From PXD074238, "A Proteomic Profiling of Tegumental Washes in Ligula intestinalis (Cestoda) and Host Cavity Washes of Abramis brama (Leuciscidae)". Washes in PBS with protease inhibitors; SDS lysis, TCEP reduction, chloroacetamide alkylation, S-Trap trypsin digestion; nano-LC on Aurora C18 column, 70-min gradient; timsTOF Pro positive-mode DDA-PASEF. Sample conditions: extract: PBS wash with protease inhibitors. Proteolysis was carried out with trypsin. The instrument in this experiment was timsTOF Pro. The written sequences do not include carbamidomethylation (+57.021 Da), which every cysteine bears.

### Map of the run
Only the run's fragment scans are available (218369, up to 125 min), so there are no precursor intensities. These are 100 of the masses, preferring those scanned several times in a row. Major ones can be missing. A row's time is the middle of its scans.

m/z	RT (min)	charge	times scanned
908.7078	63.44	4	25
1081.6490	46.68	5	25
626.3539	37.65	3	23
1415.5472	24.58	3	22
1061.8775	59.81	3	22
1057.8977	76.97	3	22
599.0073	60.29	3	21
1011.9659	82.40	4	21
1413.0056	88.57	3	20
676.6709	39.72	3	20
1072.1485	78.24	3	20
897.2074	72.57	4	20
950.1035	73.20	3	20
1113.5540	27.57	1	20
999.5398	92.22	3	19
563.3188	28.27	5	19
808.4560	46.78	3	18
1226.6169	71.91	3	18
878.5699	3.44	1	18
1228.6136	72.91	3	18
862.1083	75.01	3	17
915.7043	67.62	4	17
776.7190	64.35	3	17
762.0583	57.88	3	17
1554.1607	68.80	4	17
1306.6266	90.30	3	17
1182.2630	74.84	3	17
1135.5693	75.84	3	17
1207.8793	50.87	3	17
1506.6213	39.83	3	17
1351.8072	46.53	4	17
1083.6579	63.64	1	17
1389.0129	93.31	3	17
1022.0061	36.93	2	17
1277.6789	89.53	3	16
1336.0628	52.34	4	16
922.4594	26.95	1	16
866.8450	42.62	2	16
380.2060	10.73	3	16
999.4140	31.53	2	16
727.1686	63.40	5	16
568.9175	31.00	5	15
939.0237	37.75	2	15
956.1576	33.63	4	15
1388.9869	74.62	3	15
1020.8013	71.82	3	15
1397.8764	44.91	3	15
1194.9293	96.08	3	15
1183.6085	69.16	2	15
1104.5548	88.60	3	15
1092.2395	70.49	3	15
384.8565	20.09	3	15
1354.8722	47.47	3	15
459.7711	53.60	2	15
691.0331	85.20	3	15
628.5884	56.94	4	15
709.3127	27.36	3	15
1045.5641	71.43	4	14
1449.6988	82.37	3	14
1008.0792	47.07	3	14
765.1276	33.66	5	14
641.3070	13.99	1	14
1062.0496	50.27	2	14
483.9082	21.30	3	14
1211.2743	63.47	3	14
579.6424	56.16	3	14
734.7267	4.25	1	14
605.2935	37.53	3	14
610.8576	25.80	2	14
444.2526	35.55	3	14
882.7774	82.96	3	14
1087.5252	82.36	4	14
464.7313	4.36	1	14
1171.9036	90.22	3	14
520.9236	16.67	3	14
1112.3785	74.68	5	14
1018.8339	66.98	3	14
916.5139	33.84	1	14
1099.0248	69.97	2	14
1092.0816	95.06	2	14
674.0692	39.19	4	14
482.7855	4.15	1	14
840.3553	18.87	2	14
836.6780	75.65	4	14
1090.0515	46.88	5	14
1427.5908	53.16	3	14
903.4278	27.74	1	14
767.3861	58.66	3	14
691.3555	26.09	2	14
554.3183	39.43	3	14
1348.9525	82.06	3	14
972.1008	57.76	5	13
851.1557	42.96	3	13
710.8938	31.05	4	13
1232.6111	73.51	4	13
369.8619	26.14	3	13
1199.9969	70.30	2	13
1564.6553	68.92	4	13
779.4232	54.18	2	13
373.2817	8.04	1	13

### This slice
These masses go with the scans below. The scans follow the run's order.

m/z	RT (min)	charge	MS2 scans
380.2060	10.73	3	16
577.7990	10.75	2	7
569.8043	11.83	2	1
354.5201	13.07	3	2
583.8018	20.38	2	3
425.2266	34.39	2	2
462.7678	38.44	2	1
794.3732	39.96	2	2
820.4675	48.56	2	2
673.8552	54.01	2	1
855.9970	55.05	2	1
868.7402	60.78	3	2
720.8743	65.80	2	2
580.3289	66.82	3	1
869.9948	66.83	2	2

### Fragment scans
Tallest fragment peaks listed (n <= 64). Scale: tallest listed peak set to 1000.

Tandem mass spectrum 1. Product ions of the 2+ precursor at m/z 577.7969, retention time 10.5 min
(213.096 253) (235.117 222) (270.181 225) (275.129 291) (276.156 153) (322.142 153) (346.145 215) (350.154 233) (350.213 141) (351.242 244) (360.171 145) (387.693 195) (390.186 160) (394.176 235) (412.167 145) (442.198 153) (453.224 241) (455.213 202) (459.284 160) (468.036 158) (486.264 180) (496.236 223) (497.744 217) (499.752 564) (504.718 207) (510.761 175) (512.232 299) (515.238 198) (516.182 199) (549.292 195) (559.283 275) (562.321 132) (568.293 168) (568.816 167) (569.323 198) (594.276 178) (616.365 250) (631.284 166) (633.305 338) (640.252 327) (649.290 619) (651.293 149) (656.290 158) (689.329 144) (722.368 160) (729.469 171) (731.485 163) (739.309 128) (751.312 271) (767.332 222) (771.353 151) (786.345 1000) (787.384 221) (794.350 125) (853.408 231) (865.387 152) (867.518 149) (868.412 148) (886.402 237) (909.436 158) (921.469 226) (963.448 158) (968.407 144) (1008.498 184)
Candidate: GVIVHH[+15.9949]GYEK 0.65
Matched peaks:
mz,ion
270.181,b(3)
276.156,y(2)
351.242,b(4)-H2O
390.186,int. VHH[+15.9949]
496.236,y(4)
499.752,y(8) 2+
549.292,y(9) 2+
631.284,y(5)-H2O
649.290,y(5)
786.345,y(6)
868.412,y(7)-NH3
1008.498,b(9)

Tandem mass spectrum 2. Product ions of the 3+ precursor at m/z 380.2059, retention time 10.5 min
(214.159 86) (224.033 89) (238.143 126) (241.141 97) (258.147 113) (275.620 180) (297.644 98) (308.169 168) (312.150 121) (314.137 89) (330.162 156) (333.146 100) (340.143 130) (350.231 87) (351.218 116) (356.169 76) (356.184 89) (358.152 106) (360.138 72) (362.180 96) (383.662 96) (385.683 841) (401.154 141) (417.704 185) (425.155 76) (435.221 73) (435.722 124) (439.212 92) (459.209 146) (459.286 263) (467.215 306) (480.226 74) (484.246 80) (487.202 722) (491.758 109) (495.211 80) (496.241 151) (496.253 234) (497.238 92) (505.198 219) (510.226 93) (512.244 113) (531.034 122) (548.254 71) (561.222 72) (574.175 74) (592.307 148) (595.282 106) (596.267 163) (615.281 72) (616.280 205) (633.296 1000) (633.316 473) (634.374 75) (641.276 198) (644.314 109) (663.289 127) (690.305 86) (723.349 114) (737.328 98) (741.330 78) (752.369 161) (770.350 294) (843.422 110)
Candidate: GVIVHHGYEK 0.99
Matched peaks:
mz,ion
258.147,y(2)-H2O
358.152,int. HGY
385.683,y(6) 2+
435.221,y(7) 2+
439.212,y(3)
491.758,y(8) 2+
495.211,int. HHGY
496.241,y(4)
615.281,y(5)-H2O
616.280,y(5)-NH3
633.296,y(5)
770.350,y(6)

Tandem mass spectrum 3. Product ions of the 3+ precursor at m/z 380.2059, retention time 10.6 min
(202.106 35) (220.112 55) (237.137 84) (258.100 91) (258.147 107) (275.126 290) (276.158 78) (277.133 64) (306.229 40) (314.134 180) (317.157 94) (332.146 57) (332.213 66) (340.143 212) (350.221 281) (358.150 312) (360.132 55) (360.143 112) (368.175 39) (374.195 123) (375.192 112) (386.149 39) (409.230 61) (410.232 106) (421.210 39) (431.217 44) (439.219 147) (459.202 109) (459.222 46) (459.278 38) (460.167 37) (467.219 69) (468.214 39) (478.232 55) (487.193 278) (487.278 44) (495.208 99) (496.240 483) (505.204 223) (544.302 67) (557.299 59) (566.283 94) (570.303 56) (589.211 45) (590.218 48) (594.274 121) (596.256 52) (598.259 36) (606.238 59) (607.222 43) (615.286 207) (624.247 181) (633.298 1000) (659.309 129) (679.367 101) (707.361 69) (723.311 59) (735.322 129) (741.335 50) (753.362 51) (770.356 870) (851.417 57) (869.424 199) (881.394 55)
Same precursor as scan 2 and at about the same time. Shared peaks include that scan's y(3), y(4), y(5) and y(6).
Candidate: GVIVHHGYEK 0.99
Matched peaks:
mz,ion
220.112,y(3) 2+
237.137,int. VH
258.147,y(2)-H2O
275.126,int. HH
276.158,y(2)
332.146,int. HHG
350.221,int. IVH
358.150,int. HGY
374.195,int. VHH
421.210,y(3)-H2O
431.217,int. VHHG
439.219,y(3)
478.232,y(4)-H2O
487.193,int. HGYE
487.278,int. IVHH
495.208,int. HHGY
496.240,y(4)
615.286,y(5)-H2O
633.298,y(5)
770.356,y(6)
851.417,y(7)-H2O
869.424,y(7)

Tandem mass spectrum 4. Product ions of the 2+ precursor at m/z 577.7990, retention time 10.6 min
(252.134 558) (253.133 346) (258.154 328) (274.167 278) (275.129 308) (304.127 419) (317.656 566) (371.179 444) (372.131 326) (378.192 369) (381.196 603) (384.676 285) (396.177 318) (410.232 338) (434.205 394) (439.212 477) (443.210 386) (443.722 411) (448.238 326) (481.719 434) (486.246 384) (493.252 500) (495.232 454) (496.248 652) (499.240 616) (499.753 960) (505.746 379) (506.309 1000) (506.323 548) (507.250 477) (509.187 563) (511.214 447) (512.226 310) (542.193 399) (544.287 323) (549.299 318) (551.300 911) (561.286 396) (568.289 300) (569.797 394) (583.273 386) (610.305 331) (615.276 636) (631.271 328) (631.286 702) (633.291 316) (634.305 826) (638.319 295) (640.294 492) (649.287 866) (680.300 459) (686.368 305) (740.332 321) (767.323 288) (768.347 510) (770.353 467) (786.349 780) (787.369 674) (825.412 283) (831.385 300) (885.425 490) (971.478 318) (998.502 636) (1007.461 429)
Candidate: GVIVHH[+15.9949]GYEK 0.25
Matched peaks:
mz,ion
384.676,y(6)-H2O 2+
434.205,y(7)-H2O 2+
439.212,y(3)
443.210,y(7) 2+
496.248,y(4)
499.753,y(8) 2+
506.309,b(5)
549.299,y(9) 2+
631.286,y(5)-H2O
649.287,y(5)
768.347,y(6)-H2O
786.349,y(6)
885.425,y(7)
998.502,y(8)

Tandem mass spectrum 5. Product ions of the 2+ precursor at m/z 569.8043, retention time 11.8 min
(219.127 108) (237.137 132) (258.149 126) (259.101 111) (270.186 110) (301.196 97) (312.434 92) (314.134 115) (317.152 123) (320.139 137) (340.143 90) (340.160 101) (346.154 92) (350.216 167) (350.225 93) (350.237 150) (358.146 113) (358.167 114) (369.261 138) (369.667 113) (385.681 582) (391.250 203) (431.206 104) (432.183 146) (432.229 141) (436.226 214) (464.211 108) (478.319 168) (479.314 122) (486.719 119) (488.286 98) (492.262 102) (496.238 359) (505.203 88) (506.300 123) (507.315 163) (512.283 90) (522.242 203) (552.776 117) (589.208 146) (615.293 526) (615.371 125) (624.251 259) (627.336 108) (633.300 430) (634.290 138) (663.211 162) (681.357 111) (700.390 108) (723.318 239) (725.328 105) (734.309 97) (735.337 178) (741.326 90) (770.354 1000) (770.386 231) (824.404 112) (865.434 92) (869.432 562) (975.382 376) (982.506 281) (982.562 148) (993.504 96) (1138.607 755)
The same neutral mass as scan 2, in a different charge state. Recurring here: scan 2's y(4), y(5), y(6) and y(6) 2+.
Candidate: GVIVHHGYEK 0.99
Matched peaks:
mz,ion
317.152,y(5) 2+
350.216,int. IVH
385.681,y(6) 2+
432.229,b(8) 2+
496.238,y(4)
506.300,b(5)
615.293,y(5)-H2O
633.300,y(5)
700.390,b(7)
770.354,y(6)
869.432,y(7)
982.506,y(8)

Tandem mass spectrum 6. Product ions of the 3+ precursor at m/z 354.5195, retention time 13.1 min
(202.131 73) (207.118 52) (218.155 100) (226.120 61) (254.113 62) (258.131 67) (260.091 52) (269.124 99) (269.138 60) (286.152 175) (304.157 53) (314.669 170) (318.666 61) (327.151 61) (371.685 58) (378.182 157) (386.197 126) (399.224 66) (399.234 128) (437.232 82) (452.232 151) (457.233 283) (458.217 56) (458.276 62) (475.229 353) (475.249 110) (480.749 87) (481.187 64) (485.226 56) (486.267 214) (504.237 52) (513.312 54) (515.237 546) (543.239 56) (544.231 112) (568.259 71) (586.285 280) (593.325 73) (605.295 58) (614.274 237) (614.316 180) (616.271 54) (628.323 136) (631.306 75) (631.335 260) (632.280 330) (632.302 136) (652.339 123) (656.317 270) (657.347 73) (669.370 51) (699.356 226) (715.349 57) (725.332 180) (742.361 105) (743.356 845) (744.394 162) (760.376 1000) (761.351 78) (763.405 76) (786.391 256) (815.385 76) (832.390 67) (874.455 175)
Candidate: unknown

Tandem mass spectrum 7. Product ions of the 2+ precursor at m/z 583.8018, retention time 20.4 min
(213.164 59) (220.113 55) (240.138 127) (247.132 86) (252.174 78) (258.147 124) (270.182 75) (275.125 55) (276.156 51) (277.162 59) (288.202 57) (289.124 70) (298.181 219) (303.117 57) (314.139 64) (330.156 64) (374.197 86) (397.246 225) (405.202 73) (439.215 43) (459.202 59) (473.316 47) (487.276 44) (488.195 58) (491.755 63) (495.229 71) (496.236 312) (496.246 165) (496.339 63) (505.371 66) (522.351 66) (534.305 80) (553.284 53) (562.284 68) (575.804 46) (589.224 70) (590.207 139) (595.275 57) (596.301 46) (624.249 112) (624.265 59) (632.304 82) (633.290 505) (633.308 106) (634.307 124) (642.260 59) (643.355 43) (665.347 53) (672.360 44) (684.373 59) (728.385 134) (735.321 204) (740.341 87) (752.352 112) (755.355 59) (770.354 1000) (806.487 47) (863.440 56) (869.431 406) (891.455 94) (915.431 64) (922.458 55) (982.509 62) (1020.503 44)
Relative to scan 2, the neutral mass is about 27.99 Da heavier. The peaks in common include scan 2's y(3), y(4), y(5), y(6) and y(8) 2+.
Candidate: [+27.9949]-GVIVHHGYEK 0.90
Matched peaks:
mz,ion
247.132,int. HH-CO
258.147,y(2)-H2O
270.182,a(3)
275.125,int. HH
276.156,y(2)
298.181,b(3)
374.197,int. VHH
397.246,b(4)
439.215,y(3)
487.276,int. IVHH
491.755,y(8) 2+
496.236,y(4)
534.305,b(5)
633.308,y(5)
728.385,b(7)
752.352,y(6)-H2O
770.354,y(6)
869.431,y(7)
891.455,b(8)
982.509,y(8)
1020.503,b(9)

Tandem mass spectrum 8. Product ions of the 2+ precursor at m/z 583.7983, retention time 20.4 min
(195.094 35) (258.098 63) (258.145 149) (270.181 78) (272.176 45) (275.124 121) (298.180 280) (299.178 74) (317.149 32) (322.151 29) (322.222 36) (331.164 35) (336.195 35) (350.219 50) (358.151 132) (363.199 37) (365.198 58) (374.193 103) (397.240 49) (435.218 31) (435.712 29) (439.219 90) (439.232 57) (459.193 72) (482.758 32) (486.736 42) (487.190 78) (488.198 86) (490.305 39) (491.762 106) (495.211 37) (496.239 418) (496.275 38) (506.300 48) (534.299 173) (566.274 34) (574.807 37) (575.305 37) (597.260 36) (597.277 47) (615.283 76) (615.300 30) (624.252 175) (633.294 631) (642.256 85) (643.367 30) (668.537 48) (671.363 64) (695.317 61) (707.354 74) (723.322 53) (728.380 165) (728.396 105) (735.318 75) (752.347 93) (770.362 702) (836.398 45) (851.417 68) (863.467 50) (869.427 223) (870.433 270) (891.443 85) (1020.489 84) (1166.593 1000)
The same precursor as scan 7 and at about the same time. Recurring here: scan 7's b(8), b(9), y(3), y(4), y(5), y(6), y(7) and y(8) 2+.
Candidate: [+27.9949]-GVIVHHGYEK 0.90
Matched peaks:
mz,ion
258.145,y(2)-H2O
270.181,a(3)
275.124,int. HH
298.180,b(3)
317.149,y(5) 2+
350.219,int. IVH
358.151,int. HGY
374.193,int. VHH
397.240,b(4)
435.218,y(7) 2+
439.219,y(3)
482.758,y(8)-H2O 2+
487.190,int. HGYE
491.762,y(8) 2+
495.211,int. HHGY
496.239,y(4)
534.299,b(5)
574.807,prec-H2O 2+
575.305,prec-H2O 2+ M+1
615.283,y(5)-H2O
633.294,y(5)
643.367,a(6)
671.363,b(6)
728.380,b(7)
752.347,y(6)-H2O
770.362,y(6)
851.417,y(7)-H2O
869.427,y(7)
891.443,b(8)
1020.489,b(9)
1166.593,prec

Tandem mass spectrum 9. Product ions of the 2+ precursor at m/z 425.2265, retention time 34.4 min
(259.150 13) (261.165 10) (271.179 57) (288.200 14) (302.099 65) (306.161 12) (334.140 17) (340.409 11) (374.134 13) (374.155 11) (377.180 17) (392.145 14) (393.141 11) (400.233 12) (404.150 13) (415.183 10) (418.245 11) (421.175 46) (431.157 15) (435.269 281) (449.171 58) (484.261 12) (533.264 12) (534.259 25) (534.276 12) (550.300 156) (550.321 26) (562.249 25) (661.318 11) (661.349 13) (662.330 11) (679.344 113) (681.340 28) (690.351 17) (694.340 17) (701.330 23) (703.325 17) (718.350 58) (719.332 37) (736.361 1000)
Candidate: IGEDFIR 0.98
Matched peaks:
mz,ion
271.179,y(2)-NH3
288.200,y(2)
302.099,int. GED
374.134,int. EDF-H2O
392.145,int. EDF
415.183,b(4)
418.245,y(3)-NH3
435.269,y(3)
533.264,y(4)-NH3
550.300,y(4)
562.249,b(5)
661.318,y(5)-H2O
679.344,y(5)
718.350,y(6)-H2O
719.332,y(6)-NH3
736.361,y(6)

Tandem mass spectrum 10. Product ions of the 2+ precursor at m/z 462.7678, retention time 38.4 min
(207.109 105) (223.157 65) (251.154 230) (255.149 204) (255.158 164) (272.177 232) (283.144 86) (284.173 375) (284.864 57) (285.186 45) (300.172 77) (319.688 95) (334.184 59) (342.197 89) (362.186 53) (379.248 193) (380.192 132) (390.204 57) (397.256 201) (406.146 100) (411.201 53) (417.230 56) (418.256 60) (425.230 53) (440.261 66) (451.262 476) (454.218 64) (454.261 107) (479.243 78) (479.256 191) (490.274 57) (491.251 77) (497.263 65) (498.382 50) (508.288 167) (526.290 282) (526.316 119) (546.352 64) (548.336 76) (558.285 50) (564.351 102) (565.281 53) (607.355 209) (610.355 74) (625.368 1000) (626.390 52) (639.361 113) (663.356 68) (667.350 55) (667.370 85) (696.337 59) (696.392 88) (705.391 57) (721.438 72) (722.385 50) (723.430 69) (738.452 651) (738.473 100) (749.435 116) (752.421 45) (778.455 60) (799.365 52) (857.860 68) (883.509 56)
Candidate: WLVELHK 0.85
Matched peaks:
mz,ion
272.177,a(2)
284.173,y(2)
300.172,b(2)
379.248,y(3)-H2O
380.192,int. ELH
397.256,y(3)
454.261,prec-NH3 2+
508.288,y(4)-H2O
526.290,y(4)
607.355,y(5)-H2O
625.368,y(5)
721.438,y(6)-NH3
738.452,y(6)

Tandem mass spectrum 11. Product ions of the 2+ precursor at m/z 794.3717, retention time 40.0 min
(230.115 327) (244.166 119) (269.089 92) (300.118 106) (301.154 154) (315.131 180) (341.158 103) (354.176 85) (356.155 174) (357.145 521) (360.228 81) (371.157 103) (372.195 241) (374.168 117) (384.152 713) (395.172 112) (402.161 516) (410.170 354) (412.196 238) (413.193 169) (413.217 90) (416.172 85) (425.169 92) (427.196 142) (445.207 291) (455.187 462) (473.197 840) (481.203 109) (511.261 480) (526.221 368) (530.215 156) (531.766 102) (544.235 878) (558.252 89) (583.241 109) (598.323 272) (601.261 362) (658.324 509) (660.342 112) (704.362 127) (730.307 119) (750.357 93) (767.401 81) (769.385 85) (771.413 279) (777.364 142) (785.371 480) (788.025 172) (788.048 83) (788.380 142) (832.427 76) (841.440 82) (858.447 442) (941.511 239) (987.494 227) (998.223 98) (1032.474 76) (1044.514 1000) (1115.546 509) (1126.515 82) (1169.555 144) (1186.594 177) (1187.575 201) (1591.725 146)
Candidate: GDTGAAAGESLFVANHA 0.99
Matched peaks:
mz,ion
230.115,int. TGA
341.158,y(3)
360.228,int. LFV
374.168,a(5)
384.152,b(5)-H2O
395.172,y(4)-NH3
402.161,b(5)
412.196,y(4)
445.207,a(6)
455.187,b(6)-H2O
473.197,b(6)
511.261,y(5)
526.221,b(7)-H2O
544.235,b(7)
583.241,b(8)-H2O
601.261,b(8)
658.324,y(6)
730.307,b(9)
771.413,y(7)
785.371,prec-H2O 2+
858.447,y(8)
987.494,y(9)
1044.514,y(10)
1115.546,y(11)
1169.555,y(12)-NH3
1186.594,y(12)

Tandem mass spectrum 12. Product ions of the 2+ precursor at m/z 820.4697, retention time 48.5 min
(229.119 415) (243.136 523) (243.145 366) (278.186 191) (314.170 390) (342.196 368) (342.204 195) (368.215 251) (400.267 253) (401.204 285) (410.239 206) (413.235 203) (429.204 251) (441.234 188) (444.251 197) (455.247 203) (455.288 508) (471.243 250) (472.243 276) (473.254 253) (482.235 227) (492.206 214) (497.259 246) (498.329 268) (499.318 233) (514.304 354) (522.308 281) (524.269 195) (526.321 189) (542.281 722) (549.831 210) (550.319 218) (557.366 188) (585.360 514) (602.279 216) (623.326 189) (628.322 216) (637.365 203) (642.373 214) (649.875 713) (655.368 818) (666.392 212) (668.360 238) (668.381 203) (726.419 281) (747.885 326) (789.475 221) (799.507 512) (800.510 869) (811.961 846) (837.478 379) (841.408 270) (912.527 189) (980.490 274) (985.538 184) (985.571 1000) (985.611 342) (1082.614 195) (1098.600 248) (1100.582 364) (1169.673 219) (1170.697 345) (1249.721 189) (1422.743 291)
Candidate: EVLEALGETLVNKPK 0.99
Matched peaks:
mz,ion
229.119,b(2)
314.170,int. LEA
342.204,b(3)
401.204,int. LGET
471.243,b(4)
524.269,b(5)-H2O
542.281,b(5)
549.831,y(10) 2+
637.365,b(6)-H2O
649.875,y(12) 2+
655.368,b(6)
799.507,y(7)
811.961,prec-NH3 2+
985.571,y(9)
1169.673,y(11)

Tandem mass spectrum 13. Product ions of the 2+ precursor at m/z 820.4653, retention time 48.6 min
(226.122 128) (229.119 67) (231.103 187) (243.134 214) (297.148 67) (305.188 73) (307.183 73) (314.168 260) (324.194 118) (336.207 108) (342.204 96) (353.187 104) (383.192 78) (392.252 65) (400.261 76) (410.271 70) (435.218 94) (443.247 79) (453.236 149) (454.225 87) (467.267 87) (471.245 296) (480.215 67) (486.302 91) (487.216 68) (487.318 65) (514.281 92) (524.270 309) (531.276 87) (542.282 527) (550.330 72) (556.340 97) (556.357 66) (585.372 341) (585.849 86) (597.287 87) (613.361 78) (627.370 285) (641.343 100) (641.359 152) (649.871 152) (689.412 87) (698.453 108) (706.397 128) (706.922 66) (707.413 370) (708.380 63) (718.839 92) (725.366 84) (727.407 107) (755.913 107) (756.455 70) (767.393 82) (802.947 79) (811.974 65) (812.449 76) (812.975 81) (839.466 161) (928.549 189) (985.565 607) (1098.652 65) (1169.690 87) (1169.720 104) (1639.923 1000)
Same precursor as scan 12 and at about the same time. Recurring here: scan 12's b(2), b(3), b(4), b(5), y(9), y(11) and y(12) 2+.
Candidate: EVLEALGETLVNKPK 0.99
Matched peaks:
mz,ion
229.119,b(2)
324.194,b(3)-H2O
342.204,b(3)
400.261,y(7) 2+
443.247,a(4)
453.236,b(4)-H2O
471.245,b(4)
486.302,y(4)
524.270,b(5)-H2O
542.282,b(5)
585.372,y(5)
641.359,y(12)-NH3 2+
649.871,y(12) 2+
698.453,y(6)
928.549,y(8)
985.565,y(9)
1098.652,y(10)
1169.690,y(11)
1639.923,prec

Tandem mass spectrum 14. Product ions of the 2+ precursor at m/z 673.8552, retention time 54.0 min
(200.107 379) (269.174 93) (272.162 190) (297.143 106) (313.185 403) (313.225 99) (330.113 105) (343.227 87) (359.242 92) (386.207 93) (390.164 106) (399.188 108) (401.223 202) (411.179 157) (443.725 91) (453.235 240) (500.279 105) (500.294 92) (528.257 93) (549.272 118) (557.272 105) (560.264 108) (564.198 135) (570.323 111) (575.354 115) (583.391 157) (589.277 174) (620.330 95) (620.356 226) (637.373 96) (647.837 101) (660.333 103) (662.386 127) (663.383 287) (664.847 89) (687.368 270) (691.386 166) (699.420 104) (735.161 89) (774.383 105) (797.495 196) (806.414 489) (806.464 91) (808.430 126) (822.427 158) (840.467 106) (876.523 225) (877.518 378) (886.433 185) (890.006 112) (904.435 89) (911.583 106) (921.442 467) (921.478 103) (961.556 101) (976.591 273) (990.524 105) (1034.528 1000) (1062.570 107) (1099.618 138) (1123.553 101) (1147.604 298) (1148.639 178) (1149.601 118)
Candidate: AQILDDAFNLAR 0.99
Matched peaks:
mz,ion
313.185,b(3)
359.242,y(3)
620.356,y(5)
664.847,prec-H2O 2+
691.386,y(6)
806.414,y(7)
921.442,y(8)
1034.528,y(9)
1147.604,y(10)

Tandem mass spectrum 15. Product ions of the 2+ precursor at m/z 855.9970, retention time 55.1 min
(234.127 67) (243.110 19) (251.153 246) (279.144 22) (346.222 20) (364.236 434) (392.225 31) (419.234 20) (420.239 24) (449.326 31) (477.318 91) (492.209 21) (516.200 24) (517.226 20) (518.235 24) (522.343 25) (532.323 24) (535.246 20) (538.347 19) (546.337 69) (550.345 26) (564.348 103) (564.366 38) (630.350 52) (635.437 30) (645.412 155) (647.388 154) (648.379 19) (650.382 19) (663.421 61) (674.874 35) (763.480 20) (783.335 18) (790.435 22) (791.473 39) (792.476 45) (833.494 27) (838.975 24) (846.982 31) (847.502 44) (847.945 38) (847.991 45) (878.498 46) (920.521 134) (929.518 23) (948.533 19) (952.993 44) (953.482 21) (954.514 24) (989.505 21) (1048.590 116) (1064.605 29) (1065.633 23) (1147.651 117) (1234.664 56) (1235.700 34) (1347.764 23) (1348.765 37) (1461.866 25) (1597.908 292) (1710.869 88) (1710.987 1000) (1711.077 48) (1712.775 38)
Candidate: IHLLSVQSSVPYVLR 0.99
Matched peaks:
mz,ion
251.153,b(2)
346.222,b(3)-H2O
364.236,b(3)
449.326,a(4)
477.318,b(4)
532.323,y(4)-H2O
546.337,b(5)-H2O
550.345,y(4)
564.348,b(5)
630.350,y(5)-NH3
645.412,b(6)-H2O
647.388,y(5)
663.421,b(6)
763.480,a(7)
791.473,b(7)
833.494,y(7)
846.982,prec-H2O 2+
878.498,b(8)
920.521,y(8)
948.533,b(9)-NH3
1048.590,y(9)
1064.605,b(10)
1147.651,y(10)
1234.664,y(11)
1347.764,y(12)
1348.765,y(12) M+1
1597.908,y(14)
1710.987,prec

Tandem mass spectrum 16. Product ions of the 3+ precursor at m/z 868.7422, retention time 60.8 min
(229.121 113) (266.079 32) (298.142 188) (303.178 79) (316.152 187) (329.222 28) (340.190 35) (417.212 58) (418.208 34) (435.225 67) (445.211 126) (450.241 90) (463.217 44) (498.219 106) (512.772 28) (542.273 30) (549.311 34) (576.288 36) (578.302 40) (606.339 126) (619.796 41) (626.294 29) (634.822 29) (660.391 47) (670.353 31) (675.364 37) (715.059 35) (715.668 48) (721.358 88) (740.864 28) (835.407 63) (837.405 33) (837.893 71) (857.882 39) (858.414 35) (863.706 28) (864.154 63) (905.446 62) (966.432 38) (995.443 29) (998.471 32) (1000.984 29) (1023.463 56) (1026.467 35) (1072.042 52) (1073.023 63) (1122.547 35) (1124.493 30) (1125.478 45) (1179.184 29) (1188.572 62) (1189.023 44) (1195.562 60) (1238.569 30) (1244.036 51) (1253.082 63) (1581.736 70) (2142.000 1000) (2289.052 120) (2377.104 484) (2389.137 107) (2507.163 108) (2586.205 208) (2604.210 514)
Candidate: VESFPIEEHWIIECNDGVFQR 0.99
Matched peaks:
mz,ion
229.121,b(2)
298.142,b(3)-H2O
303.178,y(2)
316.152,b(3)
340.190,int. PIE
418.208,y(7) 2+
435.225,a(4)
445.211,b(4)-H2O
450.241,y(3)
463.217,b(4)
498.219,y(8) 2+
549.311,y(4)
606.339,y(5)
721.358,y(6)
740.864,b(12) 2+
835.407,y(7)
837.405,y(13) 2+
966.432,y(15) 2+
995.443,y(8)
1124.493,y(9)
1188.572,y(19) 2+
1253.082,y(20) 2+
2142.000,y(17)
2289.052,y(18)
2604.210,prec

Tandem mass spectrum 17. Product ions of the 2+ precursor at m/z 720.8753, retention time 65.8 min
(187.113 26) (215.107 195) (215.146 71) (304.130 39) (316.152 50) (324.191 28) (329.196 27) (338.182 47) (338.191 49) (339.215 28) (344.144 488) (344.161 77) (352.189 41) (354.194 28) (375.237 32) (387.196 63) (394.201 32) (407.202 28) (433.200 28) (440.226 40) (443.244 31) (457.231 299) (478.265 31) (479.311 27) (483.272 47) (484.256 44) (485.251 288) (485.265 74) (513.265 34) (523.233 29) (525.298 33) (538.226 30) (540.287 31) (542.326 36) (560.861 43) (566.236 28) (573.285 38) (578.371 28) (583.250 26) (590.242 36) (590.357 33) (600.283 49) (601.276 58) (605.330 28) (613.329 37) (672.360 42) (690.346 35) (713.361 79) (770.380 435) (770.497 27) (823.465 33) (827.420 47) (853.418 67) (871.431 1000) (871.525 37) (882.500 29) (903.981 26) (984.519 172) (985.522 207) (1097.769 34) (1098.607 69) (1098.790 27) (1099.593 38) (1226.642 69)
Candidate: DVEILTGLDFYR 0.95
Matched peaks:
mz,ion
215.107,b(2)
316.152,a(3)
338.182,y(2)
344.144,b(3)
457.231,b(4)
484.256,y(8)-NH3 2+
485.251,y(3)
583.250,y(4)-NH3
600.283,y(4)
713.361,y(5)
770.380,y(6)
823.465,b(8)-H2O
853.418,y(7)-H2O
871.431,y(7)
984.519,y(8)
985.522,y(8) M+1
1226.642,y(10)

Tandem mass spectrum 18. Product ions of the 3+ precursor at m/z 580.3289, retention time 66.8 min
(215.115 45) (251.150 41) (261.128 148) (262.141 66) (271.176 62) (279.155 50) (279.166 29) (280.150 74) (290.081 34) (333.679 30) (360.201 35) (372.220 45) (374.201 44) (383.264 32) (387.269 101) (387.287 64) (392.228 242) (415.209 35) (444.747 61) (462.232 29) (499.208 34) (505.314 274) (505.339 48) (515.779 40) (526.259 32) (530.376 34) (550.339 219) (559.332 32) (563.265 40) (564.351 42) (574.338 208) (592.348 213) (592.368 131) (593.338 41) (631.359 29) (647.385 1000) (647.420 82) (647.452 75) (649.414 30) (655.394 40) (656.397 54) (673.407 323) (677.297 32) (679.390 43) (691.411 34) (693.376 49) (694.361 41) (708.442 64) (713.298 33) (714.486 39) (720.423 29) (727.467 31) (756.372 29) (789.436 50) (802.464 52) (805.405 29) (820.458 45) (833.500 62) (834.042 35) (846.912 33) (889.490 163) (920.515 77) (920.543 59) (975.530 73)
Compared with scan 15, this peptide measures about 27.99 Da heavier. Shared peaks include that scan's y(4), y(5), y(7) and y(8). Moved by the same mass: that scan's b(3) to 392.228, b(4) to 505.314, b(5) to 592.348, b(6) to 691.411.
Candidate: [+27.9949]-IHLLSVQSSVPYVLR 0.85
Matched peaks:
mz,ion
251.150,a(2)
271.176,y(2)-NH3
387.269,y(3)
392.228,b(3)
444.747,b(8)-H2O 2+
505.314,b(4)
515.779,y(9)-H2O 2+
550.339,y(4)
564.351,a(5)
574.338,y(10) 2+
592.348,b(5)
647.385,y(5)
673.407,b(6)-H2O
691.411,b(6)
833.500,y(7)
889.490,b(8)-NH3
920.515,y(8)
975.530,b(9)-H2O

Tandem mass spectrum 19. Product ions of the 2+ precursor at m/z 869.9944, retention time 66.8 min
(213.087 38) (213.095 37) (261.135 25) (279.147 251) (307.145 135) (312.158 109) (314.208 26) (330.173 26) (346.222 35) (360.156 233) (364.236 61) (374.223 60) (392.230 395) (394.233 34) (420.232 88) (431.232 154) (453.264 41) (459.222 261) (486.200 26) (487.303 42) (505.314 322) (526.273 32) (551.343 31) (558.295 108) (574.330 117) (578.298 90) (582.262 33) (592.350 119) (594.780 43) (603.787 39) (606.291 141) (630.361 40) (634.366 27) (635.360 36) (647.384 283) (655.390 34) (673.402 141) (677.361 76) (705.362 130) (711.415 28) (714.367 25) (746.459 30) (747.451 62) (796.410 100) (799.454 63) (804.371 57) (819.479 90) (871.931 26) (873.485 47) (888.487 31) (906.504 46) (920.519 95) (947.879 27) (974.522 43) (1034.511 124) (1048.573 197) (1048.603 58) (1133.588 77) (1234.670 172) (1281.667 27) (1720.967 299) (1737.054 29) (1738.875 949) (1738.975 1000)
The same neutral mass as scan 18, at another charge and at about the same time. The peaks in common include that scan's b(3), b(4), b(5), y(5), y(8) and y(10) 2+.
Candidate: [+27.9949]-IHLLSVQSSVPYVLR 0.85
Matched peaks:
mz,ion
261.135,b(2)-H2O
279.147,b(2)
314.208,int. LLS
364.236,a(3)
374.223,b(3)-H2O
392.230,b(3)
487.303,b(4)-H2O
505.314,b(4)
574.330,y(10) 2+
592.350,b(5)
630.361,y(5)-NH3
647.384,y(5)
673.402,b(6)-H2O
746.459,y(6)
799.454,y(14) 2+
819.479,b(7)
888.487,b(8)-H2O
906.504,b(8)
920.519,y(8)
1048.573,y(9)
1234.670,y(11)

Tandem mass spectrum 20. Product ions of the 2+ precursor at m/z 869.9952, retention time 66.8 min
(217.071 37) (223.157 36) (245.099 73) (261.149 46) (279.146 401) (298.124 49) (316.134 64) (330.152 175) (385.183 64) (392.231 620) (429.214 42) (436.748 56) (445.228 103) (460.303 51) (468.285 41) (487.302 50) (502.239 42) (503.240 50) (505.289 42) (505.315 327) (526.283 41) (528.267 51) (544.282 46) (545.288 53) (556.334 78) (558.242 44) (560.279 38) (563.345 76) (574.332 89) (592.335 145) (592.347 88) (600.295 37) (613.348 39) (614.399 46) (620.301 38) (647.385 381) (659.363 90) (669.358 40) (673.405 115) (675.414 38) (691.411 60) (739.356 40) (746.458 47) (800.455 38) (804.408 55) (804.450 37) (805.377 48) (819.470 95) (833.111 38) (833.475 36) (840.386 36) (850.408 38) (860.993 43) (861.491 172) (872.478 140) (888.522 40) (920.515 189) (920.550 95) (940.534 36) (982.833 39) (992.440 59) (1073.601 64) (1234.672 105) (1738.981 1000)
Same precursor as scan 19 and at about the same time. Shared peaks include that scan's b(4), b(5), b(7), y(5), y(6), y(8), y(10) 2+ and y(11).
Candidate: [+27.9949]-IHLLSVQSSVPYVLR 0.85
Matched peaks:
mz,ion
279.146,b(2)
392.231,b(3)
487.302,b(4)-H2O
505.315,b(4)
574.332,y(10) 2+
592.347,b(5)
647.385,y(5)
673.405,b(6)-H2O
691.411,b(6)
746.458,y(6)
819.470,b(7)
833.475,y(7)
860.993,prec-H2O 2+
861.491,prec-NH3 2+
920.515,y(8)
1234.672,y(11)
1738.981,prec

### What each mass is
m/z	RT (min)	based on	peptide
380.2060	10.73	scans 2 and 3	GVIVHHGYEK
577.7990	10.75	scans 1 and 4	GVIVHH[+15.9949]GYEK (uncertain)
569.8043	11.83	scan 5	GVIVHHGYEK
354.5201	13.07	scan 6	unknown
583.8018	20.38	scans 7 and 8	[+27.9949]-GVIVHHGYEK
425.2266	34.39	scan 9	IGEDFIR
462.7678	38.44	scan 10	WLVELHK
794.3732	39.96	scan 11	GDTGAAAGESLFVANHA
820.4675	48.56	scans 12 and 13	EVLEALGETLVNKPK
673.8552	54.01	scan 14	AQILDDAFNLAR
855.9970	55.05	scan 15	IHLLSVQSSVPYVLR
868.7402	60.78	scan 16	VESFPIEEHWIIECNDGVFQR
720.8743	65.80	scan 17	DVEILTGLDFYR
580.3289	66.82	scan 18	[+27.9949]-IHLLSVQSSVPYVLR
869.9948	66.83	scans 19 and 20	[+27.9949]-IHLLSVQSSVPYVLR